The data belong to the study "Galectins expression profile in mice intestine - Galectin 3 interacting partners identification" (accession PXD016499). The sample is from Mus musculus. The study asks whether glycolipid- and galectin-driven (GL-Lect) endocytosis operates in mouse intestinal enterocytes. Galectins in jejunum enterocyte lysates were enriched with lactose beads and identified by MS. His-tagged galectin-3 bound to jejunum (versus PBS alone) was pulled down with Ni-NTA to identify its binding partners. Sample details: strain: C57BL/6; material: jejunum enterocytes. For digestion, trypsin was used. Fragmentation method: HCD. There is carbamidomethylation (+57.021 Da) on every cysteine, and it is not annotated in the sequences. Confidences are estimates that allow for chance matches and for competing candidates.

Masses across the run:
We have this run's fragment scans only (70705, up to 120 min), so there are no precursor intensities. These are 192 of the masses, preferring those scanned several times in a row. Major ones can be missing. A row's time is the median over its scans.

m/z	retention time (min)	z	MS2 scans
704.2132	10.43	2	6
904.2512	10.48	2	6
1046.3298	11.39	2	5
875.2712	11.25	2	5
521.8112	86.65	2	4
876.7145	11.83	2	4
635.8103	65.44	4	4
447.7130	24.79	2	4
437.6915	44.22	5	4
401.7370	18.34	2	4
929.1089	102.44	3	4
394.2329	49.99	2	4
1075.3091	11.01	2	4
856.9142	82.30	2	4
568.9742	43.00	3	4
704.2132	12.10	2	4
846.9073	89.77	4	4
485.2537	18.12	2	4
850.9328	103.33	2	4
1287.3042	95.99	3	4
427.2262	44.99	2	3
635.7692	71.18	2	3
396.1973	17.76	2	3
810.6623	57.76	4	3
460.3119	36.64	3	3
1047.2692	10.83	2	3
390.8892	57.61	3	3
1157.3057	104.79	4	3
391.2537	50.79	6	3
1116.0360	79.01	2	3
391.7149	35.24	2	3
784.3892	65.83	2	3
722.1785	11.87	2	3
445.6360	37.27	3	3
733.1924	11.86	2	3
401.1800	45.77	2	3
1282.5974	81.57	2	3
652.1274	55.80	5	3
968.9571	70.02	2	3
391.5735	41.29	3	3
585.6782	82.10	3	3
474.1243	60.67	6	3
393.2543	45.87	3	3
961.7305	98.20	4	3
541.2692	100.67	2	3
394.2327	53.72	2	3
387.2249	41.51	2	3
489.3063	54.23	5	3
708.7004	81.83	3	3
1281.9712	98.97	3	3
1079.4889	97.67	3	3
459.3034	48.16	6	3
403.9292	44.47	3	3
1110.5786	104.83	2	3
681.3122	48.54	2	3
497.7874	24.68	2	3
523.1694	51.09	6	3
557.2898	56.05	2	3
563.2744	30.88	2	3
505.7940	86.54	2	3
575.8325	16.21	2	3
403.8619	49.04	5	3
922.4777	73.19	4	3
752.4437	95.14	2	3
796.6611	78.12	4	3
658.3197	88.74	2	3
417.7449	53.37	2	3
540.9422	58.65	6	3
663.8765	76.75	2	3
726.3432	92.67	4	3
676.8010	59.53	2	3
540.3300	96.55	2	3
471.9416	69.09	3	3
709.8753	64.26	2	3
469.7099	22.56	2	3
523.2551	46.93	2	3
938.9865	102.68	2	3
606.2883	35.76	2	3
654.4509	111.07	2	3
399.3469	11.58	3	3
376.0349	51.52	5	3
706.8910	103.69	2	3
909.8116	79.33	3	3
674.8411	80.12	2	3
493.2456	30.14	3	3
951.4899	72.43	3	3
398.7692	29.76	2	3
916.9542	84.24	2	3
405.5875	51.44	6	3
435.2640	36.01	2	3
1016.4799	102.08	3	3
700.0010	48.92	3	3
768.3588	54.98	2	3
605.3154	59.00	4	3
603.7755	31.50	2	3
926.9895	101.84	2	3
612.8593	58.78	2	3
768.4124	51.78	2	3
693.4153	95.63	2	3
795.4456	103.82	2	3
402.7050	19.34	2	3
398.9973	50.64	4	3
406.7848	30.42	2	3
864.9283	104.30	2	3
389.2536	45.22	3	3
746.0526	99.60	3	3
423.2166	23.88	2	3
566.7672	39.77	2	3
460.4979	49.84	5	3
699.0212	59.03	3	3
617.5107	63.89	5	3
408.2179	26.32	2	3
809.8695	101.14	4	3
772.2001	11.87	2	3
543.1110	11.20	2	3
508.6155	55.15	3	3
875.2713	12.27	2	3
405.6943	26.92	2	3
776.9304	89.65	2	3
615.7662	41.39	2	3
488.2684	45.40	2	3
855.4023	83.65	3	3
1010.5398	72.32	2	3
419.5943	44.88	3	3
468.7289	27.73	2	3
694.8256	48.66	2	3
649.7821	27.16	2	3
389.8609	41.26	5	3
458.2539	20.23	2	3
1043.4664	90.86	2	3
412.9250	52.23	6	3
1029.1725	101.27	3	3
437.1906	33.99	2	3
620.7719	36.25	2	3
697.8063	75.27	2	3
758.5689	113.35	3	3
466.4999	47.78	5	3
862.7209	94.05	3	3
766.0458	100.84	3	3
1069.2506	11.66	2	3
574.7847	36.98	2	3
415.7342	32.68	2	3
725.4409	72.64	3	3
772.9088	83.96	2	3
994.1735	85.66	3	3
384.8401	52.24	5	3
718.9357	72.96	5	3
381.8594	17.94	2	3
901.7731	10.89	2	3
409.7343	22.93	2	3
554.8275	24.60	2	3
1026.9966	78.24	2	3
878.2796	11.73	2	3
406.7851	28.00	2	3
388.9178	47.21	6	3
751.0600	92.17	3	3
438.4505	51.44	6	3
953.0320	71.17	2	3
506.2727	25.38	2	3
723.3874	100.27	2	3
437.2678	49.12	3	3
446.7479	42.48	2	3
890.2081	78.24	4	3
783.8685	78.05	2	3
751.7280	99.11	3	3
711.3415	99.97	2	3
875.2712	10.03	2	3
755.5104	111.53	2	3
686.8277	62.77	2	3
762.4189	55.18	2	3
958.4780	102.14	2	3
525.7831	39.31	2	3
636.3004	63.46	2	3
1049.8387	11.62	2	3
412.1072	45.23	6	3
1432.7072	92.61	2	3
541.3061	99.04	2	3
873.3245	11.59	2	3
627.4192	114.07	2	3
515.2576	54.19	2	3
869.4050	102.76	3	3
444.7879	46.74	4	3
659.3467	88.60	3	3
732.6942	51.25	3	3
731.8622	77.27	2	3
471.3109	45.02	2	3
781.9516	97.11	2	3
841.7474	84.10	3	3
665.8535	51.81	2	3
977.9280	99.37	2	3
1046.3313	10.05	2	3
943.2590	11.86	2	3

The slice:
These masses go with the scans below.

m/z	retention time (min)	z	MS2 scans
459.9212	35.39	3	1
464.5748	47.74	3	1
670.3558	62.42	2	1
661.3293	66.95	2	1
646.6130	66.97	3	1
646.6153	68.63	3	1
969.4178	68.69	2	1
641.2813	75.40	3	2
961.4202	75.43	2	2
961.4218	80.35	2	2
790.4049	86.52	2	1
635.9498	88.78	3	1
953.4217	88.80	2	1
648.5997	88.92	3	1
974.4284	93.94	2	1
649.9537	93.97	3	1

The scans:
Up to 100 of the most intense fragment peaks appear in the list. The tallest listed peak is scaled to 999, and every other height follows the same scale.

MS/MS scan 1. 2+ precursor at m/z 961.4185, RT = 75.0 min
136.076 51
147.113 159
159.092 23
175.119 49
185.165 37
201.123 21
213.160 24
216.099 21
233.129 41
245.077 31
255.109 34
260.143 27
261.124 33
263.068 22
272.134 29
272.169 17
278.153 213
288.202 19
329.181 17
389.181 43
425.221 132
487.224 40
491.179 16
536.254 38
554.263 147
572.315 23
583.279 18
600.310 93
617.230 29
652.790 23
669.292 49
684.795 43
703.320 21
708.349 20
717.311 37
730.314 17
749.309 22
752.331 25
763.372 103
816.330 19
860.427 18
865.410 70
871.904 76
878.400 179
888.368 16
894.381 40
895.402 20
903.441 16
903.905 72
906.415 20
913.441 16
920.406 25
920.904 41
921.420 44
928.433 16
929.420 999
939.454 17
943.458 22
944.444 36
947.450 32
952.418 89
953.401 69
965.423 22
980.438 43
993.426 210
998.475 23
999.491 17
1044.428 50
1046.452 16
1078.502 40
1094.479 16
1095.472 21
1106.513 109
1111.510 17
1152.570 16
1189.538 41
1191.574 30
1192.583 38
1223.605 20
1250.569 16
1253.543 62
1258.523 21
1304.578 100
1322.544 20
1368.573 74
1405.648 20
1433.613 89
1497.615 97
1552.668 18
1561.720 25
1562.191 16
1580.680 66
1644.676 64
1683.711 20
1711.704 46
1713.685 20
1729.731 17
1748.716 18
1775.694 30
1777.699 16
Sequence: DRSQLYDDLM[Oxidation]DEFMK, probability 0.99
Peak labels: 929.42 y7, 278.15 y2, 993.43 b8, 878.40 b7, 147.11 y1, 554.26 y4, 425.22 y3, 1106.51 b9, 763.37 b6, 1304.58 b11-CH4SO, 1497.62 b12, 600.31 b5, 1433.61 b12-CH4SO, 952.42 precursor-H2O(2+), 871.90 y14-CH4SO(2+), 1368.57 b11, 903.91 y14(2+), 865.41 y7-CH4SO, 1580.68 b13-CH4SO, 1644.68 b13, 1253.54 b10, 136.08 immonium Y, 1044.43 y8, 669.29 y5, 980.44 y8-CH4SO, 684.80 b11(2+), 487.22 b4, 536.25 y4-H2O, 255.11 b2-NH3, 261.12 y2-NH3, 245.08 internal-DE, 272.13 b2, 260.14 y2-H2O, 752.33 y6-CH4SO, 572.32 a5, 263.07 internal-M[Oxidation]D, 749.31 b12(2+), 216.10 internal-SQ, 1095.47 y9-CH4SO, 1258.52 y10-CH4SO, 1322.54 y10, 895.40 y14-NH3(2+), 816.33 y6, 583.28 b5-NH3, 329.18 internal-SQL, 888.37 b14(2+), 491.18 internal-DDLM[Oxidation]

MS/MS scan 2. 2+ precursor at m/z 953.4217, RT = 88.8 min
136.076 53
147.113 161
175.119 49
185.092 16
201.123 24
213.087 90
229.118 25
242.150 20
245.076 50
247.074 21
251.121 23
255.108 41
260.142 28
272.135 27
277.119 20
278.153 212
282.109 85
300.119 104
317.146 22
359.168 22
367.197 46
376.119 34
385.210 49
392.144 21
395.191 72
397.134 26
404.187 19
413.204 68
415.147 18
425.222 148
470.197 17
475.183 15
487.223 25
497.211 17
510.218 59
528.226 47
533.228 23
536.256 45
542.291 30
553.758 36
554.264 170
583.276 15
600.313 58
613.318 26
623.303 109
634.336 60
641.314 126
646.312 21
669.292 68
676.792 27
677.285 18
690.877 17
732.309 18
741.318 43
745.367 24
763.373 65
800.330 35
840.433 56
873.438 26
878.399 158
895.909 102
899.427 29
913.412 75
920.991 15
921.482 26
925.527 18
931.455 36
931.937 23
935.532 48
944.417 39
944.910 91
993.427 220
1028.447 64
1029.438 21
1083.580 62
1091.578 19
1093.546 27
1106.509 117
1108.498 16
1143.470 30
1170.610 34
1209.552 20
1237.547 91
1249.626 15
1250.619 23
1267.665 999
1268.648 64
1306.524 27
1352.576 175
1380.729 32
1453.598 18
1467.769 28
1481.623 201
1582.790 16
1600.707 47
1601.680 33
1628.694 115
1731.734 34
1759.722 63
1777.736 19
Compared with scan 1, the neutral mass is about 15.99 Da lighter. Recurring here: scan 1's b7, b8, b9, y1, y2, y3, y4 and y5. Shifted by that mass, divided by the ion's charge: scan 1's b10 to 1237.55, b11 to 1352.58, b11(2+) to 676.79, b12 to 1481.62, b12(2+) to 741.32.
Sequence: DRSQLYDDLMDEFMK, probability 0.99
Peak labels: 993.43 b8, 278.15 y2, 1481.62 b12, 1352.58 b11, 554.26 y4, 147.11 y1, 878.40 b7, 425.22 y3, 1106.51 b9, 1628.69 b13, 895.91 y14(2+), 944.91 precursor-NH3(2+), 1237.55 b10, 913.41 y7, 669.29 y5, 763.37 b6, 1028.45 y8, 1759.72 b14, 600.31 b5, 136.08 immonium Y, 245.08 internal-DE, 536.26 y4-H2O, 741.32 b12(2+), 255.11 b2-NH3, 944.42 precursor-H2O(2+), 553.76 b9(2+), 800.33 y6, 376.12 internal-MDE, 1731.73 a14, 1143.47 y9, 260.14 y2-H2O, 676.79 b11(2+), 272.14 b2, 1306.52 y10, 229.12 internal-DL, 487.22 b4, 745.37 b6-H2O, 201.12 internal-DL-CO, 359.17 b3, 247.07 internal-MD, 392.14 internal-DEF, 1209.55 a10, 277.12 internal-EF, 242.15 internal-QL, 732.31 b12-H2O(2+), 470.20 b4-NH3, 497.21 b8(2+), 475.18 internal-DDLM, 583.28 b5-NH3

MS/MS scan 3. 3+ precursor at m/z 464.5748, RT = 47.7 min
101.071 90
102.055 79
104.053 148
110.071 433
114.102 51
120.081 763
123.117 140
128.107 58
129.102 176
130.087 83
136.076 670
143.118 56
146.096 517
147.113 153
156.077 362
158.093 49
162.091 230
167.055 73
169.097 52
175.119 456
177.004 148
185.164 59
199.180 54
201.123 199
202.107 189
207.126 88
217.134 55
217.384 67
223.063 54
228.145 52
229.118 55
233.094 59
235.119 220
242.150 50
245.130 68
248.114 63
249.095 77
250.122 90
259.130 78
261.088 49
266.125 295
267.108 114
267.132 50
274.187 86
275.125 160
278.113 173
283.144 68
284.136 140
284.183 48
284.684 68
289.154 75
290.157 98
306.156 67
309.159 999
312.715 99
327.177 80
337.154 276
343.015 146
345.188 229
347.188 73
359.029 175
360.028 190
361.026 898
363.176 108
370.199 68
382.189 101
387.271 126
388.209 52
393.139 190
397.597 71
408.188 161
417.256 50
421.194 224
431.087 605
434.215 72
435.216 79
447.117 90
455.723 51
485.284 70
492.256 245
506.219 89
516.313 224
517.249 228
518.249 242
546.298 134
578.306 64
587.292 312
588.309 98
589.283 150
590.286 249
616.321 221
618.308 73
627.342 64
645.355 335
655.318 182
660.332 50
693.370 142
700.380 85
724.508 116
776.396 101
Sequence: HHLEVMEELVR, probability 0.99
Peak labels: 175.12 y1, 110.07 immonium H, 645.36 y5, 517.25 b4, 516.31 y4, 616.32 b5, 275.13 b2, 104.05 immonium M, 387.27 y3, 776.40 y6, 250.12 b4-H2O(2+), 274.19 y2, 102.06 immonium E, 259.13 b4(2+), 370.20 b3-H2O, 627.34 y5-H2O, 388.21 b3, 158.09 y1-NH3

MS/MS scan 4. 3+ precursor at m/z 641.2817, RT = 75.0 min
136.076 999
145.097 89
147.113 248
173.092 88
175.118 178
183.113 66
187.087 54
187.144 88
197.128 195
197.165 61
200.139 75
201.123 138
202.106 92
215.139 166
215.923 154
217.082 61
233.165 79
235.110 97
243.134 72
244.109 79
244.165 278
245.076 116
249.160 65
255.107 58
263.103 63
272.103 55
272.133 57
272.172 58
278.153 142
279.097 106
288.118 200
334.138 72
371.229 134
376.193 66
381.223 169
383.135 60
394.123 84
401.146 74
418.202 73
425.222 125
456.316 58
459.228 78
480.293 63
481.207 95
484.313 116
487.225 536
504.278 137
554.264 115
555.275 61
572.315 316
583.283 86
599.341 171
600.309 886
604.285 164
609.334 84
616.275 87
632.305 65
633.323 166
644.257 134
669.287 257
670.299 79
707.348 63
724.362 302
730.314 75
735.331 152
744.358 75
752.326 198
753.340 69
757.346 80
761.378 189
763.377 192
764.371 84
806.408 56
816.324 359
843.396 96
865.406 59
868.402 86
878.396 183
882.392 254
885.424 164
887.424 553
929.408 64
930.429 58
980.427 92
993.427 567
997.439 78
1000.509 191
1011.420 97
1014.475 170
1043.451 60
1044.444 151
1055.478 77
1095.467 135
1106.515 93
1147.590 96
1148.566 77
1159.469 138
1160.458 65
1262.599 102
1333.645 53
The same neutral mass as scan 1, at another charge and at about the same time. Shared peaks include that scan's y1, y2, y3, y4, y5, y6, y7 and y8.
Sequence: DRSQLYDDLM[Oxidation]DEFMK, probability 0.99
Peak labels: 136.08 immonium Y, 600.31 b5, 993.43 b8, 487.23 b4, 816.32 y6, 572.32 a5, 669.29 y5, 147.11 y1, 752.33 y6-CH4SO, 763.38 b6, 878.40 b7, 1044.44 y8, 278.15 y2, 1159.47 y9, 1095.47 y9-CH4SO, 425.22 y3, 554.26 y4, 235.11 b4-H2O(2+), 1106.52 b9, 583.28 b5-NH3, 394.12 internal-YDD, 459.23 a4, 929.41 y7, 865.41 y7-CH4SO, 255.11 b2-NH3, 272.13 b2
Probably co-isolated: KIEIDNGDELTADFLYDEVHPK, charge 4, m/z 641.07; its peaks: 244.17 y2, 371.23 b3, 381.22 y3, 480.29 y4, 484.31 b4, 599.34 b5, 609.33 y5, 724.36 y6, 887.42 y7, 1000.51 y8, 1014.48 b9, 1262.60 y10, 1333.65 y11

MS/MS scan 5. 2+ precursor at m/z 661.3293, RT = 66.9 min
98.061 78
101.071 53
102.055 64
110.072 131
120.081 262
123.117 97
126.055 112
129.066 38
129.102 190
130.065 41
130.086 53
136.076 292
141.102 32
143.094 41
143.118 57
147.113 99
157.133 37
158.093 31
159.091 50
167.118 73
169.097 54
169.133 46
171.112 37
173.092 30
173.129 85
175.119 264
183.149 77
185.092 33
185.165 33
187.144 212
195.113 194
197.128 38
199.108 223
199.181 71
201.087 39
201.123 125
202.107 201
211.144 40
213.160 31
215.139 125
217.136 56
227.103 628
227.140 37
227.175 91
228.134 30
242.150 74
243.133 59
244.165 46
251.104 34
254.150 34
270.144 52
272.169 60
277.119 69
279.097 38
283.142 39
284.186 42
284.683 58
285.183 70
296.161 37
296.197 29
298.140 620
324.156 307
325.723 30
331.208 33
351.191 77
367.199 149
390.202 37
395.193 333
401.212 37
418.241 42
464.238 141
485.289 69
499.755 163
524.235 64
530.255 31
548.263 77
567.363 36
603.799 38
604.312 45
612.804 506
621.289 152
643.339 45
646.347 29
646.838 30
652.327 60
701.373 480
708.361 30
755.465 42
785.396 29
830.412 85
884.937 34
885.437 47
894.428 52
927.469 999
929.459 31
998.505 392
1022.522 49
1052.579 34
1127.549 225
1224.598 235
Sequence: PPEAPEPWSGVR, probability 0.99
Peak labels: 927.47 y8, 227.10 internal-PE, 298.14 internal-PEA, 612.80 y11(2+), 701.37 y6, 998.51 y9, 395.19 b4, 324.16 b3, 175.12 y1, 1224.60 y11, 1127.55 y10, 199.11 internal-PE-CO, 195.11 b2, 499.76 y9(2+), 621.29 b6, 367.20 a4, 464.24 y8(2+), 830.41 y7, 351.19 y6(2+), 167.12 a2, 102.06 immonium E, 524.24 internal-PEAPE, 652.33 precursor-H2O(2+), 169.10 internal-AP, 159.09 immonium W, 418.24 y4, 201.09 internal-EA, 603.80 y11-H2O(2+), 401.21 y4-NH3, 296.16 a3, 331.21 y3, 141.10 internal-AP-CO, 158.09 y1-NH3, 173.09 internal-EA-CO

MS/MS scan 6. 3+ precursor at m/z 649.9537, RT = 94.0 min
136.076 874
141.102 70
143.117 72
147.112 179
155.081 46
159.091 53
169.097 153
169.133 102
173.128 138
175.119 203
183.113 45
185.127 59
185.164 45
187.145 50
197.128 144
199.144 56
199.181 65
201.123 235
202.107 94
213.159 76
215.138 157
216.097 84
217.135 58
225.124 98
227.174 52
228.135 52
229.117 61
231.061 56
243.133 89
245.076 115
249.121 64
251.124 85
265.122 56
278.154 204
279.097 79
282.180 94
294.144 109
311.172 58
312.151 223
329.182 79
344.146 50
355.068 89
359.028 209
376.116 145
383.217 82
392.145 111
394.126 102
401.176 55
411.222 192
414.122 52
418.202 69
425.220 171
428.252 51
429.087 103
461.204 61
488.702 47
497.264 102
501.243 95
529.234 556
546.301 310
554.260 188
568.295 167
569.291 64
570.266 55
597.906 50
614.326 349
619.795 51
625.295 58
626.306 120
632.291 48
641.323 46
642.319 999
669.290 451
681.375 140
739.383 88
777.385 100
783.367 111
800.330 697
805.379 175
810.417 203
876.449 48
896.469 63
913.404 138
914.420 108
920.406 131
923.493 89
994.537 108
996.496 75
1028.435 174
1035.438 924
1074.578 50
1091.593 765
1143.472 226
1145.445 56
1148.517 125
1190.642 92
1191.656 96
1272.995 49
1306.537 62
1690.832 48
Relative to scan 2, the neutral mass is about 42.01 Da heavier. Recurring here: scan 2's y3, y4, y5, y6, y7, y8, y9 and y10. Moved by the same mass: that scan's b3 to 401.18, b4 to 529.23, b5 to 642.32, b6 to 805.38, b7 to 920.41.
Sequence: [Acetyl]-DRSQLYDDLMDEFMK, probability 0.80
Peak labels: 642.32 b5, 1035.44 b8, 136.08 immonium Y, 800.33 y6, 529.23 b4, 669.29 y5, 614.33 a5, 201.12 internal-DL-CO, 1143.47 y9, 278.15 y2, 554.26 y4, 147.11 y1, 805.38 b6, 1028.44 y8, 425.22 y3, 376.12 internal-MDE, 913.40 y7, 920.41 b7, 1148.52 b9, 245.08 internal-DE, 392.15 internal-DEF, 394.13 internal-YDD, 777.39 a6, 501.24 a4, 216.10 internal-SQ, 279.10 internal-YD, 329.18 internal-SQL, 1306.54 y10, 229.12 internal-DL, 625.30 b5-NH3, 311.17 internal-SQL-H2O, 231.06 internal-DD, 265.12 b4(2+), 401.18 b3, 344.15 internal-DDL

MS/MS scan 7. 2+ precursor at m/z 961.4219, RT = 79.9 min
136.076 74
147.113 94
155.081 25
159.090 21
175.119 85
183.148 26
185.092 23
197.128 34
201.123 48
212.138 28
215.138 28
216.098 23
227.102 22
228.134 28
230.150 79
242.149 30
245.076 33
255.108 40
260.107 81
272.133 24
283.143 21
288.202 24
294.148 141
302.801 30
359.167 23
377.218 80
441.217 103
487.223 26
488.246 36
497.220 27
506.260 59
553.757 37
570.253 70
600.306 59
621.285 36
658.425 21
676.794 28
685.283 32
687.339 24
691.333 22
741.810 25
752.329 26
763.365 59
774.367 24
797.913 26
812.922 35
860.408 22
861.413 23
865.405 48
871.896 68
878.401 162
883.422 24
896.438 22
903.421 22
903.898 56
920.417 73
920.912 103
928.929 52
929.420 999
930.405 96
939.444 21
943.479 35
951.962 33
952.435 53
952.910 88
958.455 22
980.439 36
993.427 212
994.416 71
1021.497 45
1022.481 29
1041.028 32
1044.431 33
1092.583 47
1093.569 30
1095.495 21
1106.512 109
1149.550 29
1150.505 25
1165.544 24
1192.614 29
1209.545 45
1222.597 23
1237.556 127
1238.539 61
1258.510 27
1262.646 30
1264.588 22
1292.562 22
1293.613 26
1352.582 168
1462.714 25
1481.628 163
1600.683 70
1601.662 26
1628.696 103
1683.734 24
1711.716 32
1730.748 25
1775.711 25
Same neutral mass as scan 4, in a different charge state, but 5 min later. A modification may sit on another residue here, which would move the fragments between the two sites. The peaks in common include scan 4's b5, b6, b7, b8, b9, y1, y7 and y8.
Sequence: DRSQLYDDLMDEFM[Oxidation]K, probability 0.99
Peak labels: 929.42 y7, 993.43 b8, 1352.58 b11, 1481.63 b12, 878.40 b7, 294.15 y2, 1237.56 b10, 1106.51 b9, 1628.70 b13, 441.22 y3, 147.11 y1, 952.91 precursor-NH3(2+), 377.22 y3-CH4SO, 230.15 y2-CH4SO, 136.08 immonium Y, 570.25 y4, 600.31 b5, 763.37 b6, 506.26 y4-CH4SO, 903.90 y14(2+), 255.11 b2-NH3, 553.76 b9(2+), 621.29 y5-CH4SO, 980.44 y8-CH4SO, 245.08 internal-DE, 1044.43 y8, 1711.72 b14-CH4SO, 685.28 y5, 242.15 internal-QL, 676.79 b11(2+), 497.22 b8(2+), 487.22 b4, 752.33 y6-CH4SO, 1775.71 b14, 272.13 b2, 216.10 internal-SQ, 359.17 b3

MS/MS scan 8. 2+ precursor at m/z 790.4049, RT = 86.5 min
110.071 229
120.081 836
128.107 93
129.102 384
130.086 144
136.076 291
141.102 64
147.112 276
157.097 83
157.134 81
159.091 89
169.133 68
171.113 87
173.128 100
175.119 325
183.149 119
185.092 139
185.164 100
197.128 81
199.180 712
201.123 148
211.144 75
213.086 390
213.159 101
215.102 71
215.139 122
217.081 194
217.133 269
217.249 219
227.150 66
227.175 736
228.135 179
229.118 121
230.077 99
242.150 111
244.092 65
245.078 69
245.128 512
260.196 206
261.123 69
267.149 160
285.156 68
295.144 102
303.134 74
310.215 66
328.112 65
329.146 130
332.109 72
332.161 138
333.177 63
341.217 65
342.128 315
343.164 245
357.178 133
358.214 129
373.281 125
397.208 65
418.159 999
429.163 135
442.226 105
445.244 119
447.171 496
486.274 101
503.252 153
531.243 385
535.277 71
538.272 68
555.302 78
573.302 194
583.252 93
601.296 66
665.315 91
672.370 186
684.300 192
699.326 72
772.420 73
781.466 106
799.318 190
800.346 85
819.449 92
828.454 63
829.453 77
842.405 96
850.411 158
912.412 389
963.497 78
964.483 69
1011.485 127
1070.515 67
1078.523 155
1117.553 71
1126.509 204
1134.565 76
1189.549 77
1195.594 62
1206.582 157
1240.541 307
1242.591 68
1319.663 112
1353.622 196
Sequence: LLINDVLDTCFEK, probability 0.99
Peak labels: 120.08 immonium F, 227.18 b2, 199.18 a2, 912.41 y7, 129.10 y1-H2O, 1240.54 y10, 147.11 y1, 1126.51 y9, 1353.62 y11, 684.30 y5, 799.32 y6, 130.09 y1-NH3, 329.15 internal-NDV, 1011.49 y8, 442.23 internal-INDV, 583.25 y4, 341.22 internal-LIN

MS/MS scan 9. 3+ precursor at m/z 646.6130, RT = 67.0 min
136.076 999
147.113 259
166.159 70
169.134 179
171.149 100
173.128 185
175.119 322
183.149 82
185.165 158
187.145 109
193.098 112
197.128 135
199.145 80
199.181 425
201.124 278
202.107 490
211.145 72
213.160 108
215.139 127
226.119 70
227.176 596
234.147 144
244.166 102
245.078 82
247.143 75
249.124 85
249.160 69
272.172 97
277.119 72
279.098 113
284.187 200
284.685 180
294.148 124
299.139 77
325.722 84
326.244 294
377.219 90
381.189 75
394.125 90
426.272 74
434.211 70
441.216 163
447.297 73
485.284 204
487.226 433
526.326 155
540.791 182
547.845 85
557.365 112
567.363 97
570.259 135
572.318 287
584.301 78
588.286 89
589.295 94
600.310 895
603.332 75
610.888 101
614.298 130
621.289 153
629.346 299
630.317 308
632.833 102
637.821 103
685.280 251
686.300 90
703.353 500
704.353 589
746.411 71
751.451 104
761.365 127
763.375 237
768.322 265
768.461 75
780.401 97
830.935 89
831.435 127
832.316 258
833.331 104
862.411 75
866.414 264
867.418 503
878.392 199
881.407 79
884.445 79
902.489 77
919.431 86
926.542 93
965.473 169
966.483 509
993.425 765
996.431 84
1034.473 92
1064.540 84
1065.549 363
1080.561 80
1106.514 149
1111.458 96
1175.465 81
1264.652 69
Relative to scan 7, this peptide measures about 15.99 Da heavier. Recurring here: that scan's b7, b8, b9, y1, y2, y3, y4 and y5.
Sequence: DRSQLYDDLM[Oxidation]DEFM[Oxidation]K, probability 0.99
Peak labels: 136.08 immonium Y, 600.31 b5, 993.43 b8, 487.23 b4, 572.32 a5, 768.32 y6-CH4SO, 147.11 y1, 832.32 y6, 685.28 y5, 763.38 b6, 485.28 internal-RSQL, 878.39 b7, 441.22 y3, 621.29 y5-CH4SO, 1106.51 b9, 570.26 y4, 294.15 y2, 1111.46 y9-CH4SO, 377.22 y3-CH4SO, 394.13 internal-YDD, 996.43 y8-CH4SO, 1175.47 y9, 881.41 y7-CH4SO, 277.12 y2-NH3

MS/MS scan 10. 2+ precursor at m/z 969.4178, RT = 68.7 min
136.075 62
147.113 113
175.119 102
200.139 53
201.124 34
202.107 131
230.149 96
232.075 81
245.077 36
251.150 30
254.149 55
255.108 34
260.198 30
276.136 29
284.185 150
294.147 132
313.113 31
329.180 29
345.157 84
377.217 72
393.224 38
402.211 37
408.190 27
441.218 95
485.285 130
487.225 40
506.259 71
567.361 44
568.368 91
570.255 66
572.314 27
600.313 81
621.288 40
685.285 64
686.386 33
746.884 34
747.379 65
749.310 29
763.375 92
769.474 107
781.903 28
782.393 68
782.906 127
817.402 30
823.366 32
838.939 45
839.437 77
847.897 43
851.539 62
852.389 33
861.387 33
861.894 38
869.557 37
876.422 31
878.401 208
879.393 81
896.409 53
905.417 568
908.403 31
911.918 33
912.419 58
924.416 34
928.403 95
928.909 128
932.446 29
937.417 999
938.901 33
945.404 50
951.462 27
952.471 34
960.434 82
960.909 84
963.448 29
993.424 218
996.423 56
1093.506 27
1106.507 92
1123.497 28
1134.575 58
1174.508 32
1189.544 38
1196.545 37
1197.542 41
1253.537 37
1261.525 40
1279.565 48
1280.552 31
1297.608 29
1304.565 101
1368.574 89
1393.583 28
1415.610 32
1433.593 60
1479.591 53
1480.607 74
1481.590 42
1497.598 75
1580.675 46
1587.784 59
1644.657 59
Same neutral mass as scan 9, in a different charge state, but 2 min later. The peaks in common include scan 9's b7, b8, b9, y1, y2, y3, y4 and y5.
Sequence: DRSQLYDDLM[Oxidation]DEFM[Oxidation]K, probability 0.99
Peak labels: 937.42 precursor-CH4SO(2+), 993.42 b8, 878.40 b7, 294.15 y2, 485.29 internal-RSQL, 147.11 y1, 1304.57 b11-CH4SO, 230.15 y2-CH4SO, 441.22 y3, 1106.51 b9, 763.38 b6, 1368.57 b11, 960.91 precursor-NH3(2+), 600.31 b5, 1497.60 b12, 1480.61 b12-NH3, 377.22 y3-CH4SO, 506.26 y4-CH4SO, 570.26 y4, 685.29 y5, 136.08 immonium Y, 1433.59 y11-H2O, 1644.66 b13, 912.42 y14(2+) isotope, 1479.59 b12-H2O, 945.40 y7, 1580.68 b13-CH4SO, 487.23 b4, 621.29 y5-CH4SO, 1189.54 b10-CH4SO, 1253.54 b10, 255.11 b2-NH3, 861.39 b7-NH3, 911.92 y14(2+), 329.18 internal-SQL, 749.31 b12(2+), 276.14 y2-H2O, 572.31 a5

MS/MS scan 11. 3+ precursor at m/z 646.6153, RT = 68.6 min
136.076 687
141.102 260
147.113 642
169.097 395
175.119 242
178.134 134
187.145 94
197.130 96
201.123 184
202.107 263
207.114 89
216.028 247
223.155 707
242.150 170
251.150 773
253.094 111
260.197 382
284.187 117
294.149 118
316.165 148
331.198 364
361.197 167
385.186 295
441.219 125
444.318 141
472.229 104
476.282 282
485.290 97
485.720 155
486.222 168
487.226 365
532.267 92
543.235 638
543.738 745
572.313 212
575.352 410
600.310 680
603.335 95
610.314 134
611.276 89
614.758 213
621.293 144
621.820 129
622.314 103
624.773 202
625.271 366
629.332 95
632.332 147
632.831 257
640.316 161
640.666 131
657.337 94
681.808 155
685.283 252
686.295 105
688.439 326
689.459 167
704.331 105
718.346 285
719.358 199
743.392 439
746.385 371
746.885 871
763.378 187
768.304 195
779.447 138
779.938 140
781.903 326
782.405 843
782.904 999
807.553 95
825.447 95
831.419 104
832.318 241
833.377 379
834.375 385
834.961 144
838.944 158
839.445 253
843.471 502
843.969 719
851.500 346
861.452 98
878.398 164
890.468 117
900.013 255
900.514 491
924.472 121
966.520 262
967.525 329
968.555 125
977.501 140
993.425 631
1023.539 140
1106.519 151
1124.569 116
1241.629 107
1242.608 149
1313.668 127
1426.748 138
The same neutral mass as scan 10, at another charge and at about the same time. The peaks in common include scan 10's b6, b7, b8, b9, y1, y2, y3 and y5.
Sequence: DRSQLYDDLM[Oxidation]DEFM[Oxidation]K, probability 0.99
Peak labels: 136.08 immonium Y, 600.31 b5, 147.11 y1, 993.43 b8, 487.23 b4, 685.28 y5, 832.32 y6, 572.31 a5, 763.38 b6, 878.40 b7, 1106.52 b9, 621.29 y5-CH4SO, 441.22 y3, 294.15 y2
Probably co-isolated: DRFAIDDHDYLVSLTR, charge 3, m/z 645.99; its peaks: 175.12 y1, 476.28 y4, 575.35 y5, 688.44 y6, 833.38 b7, 851.50 y7, 966.52 y8

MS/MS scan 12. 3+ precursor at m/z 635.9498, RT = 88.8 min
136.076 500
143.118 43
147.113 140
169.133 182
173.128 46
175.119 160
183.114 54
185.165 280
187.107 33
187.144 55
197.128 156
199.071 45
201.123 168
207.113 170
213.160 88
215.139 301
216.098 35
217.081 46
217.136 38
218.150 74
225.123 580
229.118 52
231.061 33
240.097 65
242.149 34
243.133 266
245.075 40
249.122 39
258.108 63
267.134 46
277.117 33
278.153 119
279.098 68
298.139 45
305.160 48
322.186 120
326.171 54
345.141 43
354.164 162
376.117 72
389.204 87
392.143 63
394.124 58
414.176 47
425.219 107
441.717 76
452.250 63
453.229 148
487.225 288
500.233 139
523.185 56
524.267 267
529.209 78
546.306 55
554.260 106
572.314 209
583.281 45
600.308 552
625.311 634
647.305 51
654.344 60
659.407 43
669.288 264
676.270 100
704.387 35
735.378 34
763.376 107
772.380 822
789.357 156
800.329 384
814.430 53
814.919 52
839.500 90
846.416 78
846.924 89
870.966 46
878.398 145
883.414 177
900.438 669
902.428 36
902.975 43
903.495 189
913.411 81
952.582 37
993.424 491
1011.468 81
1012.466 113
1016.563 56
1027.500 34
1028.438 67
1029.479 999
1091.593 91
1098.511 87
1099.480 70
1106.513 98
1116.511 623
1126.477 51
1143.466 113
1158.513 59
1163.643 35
The same neutral mass as scan 2, in a different charge state and at about the same time. The peaks in common include scan 2's y2, y3, y4, y5, y6, y7, y8 and y9.
Sequence: DRSQLYDDLMDEFMK, probability 0.99
Peak labels: 600.31 b5, 136.08 immonium Y, 993.42 b8, 800.33 y6, 487.23 b4, 669.29 y5, 572.31 a5, 878.40 b7, 147.11 y1, 278.15 y2, 1143.47 y9, 425.22 y3, 763.38 b6, 554.26 y4, 1106.51 b9, 913.41 y7, 376.12 internal-MDE, 1028.44 y8, 392.14 internal-DEF, 394.12 internal-YDD, 523.19 internal-MDEF, 583.28 b5-NH3, 735.38 a6

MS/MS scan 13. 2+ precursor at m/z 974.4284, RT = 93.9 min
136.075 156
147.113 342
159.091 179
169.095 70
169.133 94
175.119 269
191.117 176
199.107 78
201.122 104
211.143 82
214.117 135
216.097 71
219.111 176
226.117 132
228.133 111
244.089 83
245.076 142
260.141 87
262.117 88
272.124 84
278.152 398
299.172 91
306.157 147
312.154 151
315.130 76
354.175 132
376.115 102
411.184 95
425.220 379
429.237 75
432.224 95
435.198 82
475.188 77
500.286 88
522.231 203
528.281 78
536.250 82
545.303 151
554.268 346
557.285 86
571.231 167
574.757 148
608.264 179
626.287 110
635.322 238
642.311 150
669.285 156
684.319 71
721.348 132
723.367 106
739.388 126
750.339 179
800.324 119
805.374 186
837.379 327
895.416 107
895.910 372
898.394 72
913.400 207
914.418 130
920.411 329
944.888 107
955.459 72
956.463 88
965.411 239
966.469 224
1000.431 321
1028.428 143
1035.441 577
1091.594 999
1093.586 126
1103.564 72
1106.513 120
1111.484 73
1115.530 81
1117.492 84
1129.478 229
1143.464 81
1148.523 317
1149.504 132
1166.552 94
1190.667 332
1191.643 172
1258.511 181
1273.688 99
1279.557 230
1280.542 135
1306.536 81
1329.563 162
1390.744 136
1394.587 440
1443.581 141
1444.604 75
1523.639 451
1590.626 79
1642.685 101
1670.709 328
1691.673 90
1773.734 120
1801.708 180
Compared with scan 2, the neutral mass is about 42.01 Da heavier. The peaks in common include scan 2's y4, y5, y6, y7, y8, y9, y10 and y14(2+). Moved by the same mass: scan 2's b5 to 642.31, b6 to 805.37, b7 to 920.41, b8 to 1035.44, b9 to 1148.52.
Sequence: [Acetyl]-DRSQLYDDLMDEFMK, probability 0.50
Peak labels: 1035.44 b8, 1523.64 b12, 1394.59 b11, 278.15 y2, 425.22 y3, 895.91 y14(2+), 554.27 y4, 147.11 y1, 920.41 b7, 1670.71 b13, 1148.52 b9, 965.41 precursor-H2O(2+), 1279.56 b10, 913.40 y7, 805.37 b6, 1801.71 b14, 136.08 immonium Y, 669.29 y5, 642.31 b5, 574.76 b9(2+), 1028.43 y8, 1773.73 a14, 800.32 y6, 895.42 y7-H2O, 376.12 internal-MDE, 260.14 y2-H2O, 536.25 y4-H2O, 1143.46 y9, 1306.54 y10, 475.19 internal-DDLM

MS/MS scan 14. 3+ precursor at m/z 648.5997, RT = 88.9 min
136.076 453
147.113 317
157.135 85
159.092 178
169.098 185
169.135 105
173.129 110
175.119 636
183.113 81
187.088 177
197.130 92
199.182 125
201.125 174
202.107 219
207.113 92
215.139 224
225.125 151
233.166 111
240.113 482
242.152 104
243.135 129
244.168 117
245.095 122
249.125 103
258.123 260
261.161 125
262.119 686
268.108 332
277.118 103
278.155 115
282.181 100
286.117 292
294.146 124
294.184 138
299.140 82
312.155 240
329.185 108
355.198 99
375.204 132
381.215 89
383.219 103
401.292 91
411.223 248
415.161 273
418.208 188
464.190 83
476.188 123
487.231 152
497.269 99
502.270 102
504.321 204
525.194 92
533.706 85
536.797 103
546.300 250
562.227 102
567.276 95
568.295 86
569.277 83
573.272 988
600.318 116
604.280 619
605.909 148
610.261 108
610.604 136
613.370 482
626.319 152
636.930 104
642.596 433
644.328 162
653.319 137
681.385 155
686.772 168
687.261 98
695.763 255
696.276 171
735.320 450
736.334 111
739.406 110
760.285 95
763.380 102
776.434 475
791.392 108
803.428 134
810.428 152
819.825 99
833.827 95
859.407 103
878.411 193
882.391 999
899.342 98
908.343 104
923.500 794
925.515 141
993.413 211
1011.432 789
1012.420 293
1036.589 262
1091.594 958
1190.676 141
Sequence: unknown

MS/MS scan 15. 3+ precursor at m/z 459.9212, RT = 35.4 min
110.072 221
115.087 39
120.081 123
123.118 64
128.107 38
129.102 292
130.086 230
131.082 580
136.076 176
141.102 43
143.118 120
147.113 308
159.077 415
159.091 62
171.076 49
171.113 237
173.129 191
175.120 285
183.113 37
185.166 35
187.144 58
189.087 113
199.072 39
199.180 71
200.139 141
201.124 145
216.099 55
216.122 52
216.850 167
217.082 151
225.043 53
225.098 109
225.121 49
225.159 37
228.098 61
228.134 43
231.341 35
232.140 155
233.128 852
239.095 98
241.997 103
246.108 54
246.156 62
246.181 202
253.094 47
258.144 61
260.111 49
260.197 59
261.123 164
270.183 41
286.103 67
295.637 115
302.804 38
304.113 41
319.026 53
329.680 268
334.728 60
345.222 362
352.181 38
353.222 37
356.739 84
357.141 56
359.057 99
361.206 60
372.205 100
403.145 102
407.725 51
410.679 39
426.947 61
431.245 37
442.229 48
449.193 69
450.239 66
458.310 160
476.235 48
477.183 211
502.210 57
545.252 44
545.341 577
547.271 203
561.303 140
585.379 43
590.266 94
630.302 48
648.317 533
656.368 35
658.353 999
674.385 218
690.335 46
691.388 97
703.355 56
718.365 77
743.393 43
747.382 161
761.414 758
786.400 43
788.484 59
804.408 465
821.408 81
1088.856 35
Sequence: HDSHLLITNSIK, probability 0.90
Peak labels: 147.11 y1, 129.10 y1-H2O, 130.09 y1-NH3, 110.07 immonium H, 477.18 b4, 295.64 b5(2+), 225.10 a2, 239.10 b4(2+), 590.27 b5, 450.24 b8-H2O(2+), 788.48 y7, 260.20 y2, 703.36 b6, 253.09 b2, 352.18 b6(2+)
Probably co-isolated: LGVTADDVK, charge 2, m/z 459.25; its peaks: 171.11 b2, 246.18 y2, 270.18 b3, 361.21 y3, 476.24 y4, 547.27 y5, 648.32 y6, 804.41 y8

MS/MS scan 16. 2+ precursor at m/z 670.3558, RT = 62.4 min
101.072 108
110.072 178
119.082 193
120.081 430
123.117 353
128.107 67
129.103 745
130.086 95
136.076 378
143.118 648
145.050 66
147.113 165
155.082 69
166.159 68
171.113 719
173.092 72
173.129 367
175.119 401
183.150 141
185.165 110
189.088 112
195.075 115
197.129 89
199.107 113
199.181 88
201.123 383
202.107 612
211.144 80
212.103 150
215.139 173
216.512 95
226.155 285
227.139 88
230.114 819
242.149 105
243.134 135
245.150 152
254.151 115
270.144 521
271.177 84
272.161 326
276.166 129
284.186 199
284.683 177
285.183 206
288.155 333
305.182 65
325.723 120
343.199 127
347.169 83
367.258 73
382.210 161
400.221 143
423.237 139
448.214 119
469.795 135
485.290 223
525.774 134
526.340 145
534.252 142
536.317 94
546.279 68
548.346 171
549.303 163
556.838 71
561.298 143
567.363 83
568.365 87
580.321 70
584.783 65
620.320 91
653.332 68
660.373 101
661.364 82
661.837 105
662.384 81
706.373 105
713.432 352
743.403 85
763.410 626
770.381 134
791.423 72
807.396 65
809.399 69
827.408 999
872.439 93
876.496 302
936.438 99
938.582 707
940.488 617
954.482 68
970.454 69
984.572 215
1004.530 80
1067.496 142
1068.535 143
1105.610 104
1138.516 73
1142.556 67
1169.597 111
Sequence: AVTQLGSM[Oxidation]LFTR, probability 0.99
Peak labels: 827.41 y7, 171.11 b2, 143.12 a2, 763.41 y7-CH4SO, 940.49 y8, 120.08 immonium F, 175.12 y1, 272.16 b3, 876.50 y8-CH4SO, 382.21 b4-H2O, 1068.54 y9, 400.22 b4, 423.24 y3, 770.38 y6, 525.77 y9-H2O(2+), 276.17 y2, 343.20 internal-TQL, 254.15 b3-H2O, 1169.60 y10, 101.07 immonium Q, 661.84 precursor-NH3(2+), 536.32 y4, 809.40 y7-H2O

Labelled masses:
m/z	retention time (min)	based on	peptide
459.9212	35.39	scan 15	HDSHLLITNSIK
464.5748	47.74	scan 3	HHLEVMEELVR
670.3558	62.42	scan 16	AVTQLGSM[Oxidation]LFTR
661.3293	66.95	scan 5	PPEAPEPWSGVR
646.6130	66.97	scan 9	DRSQLYDDLM[Oxidation]DEFM[Oxidation]K
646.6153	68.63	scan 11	DRSQLYDDLM[Oxidation]DEFM[Oxidation]K
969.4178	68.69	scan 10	DRSQLYDDLM[Oxidation]DEFM[Oxidation]K
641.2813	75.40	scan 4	DRSQLYDDLM[Oxidation]DEFMK
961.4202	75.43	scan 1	DRSQLYDDLM[Oxidation]DEFMK
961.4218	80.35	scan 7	DRSQLYDDLMDEFM[Oxidation]K
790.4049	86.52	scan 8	LLINDVLDTCFEK
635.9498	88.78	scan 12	DRSQLYDDLMDEFMK
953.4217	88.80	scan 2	DRSQLYDDLMDEFMK
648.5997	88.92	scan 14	unknown
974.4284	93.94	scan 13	[Acetyl]-DRSQLYDDLMDEFMK (uncertain)
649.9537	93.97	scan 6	[Acetyl]-DRSQLYDDLMDEFMK (uncertain)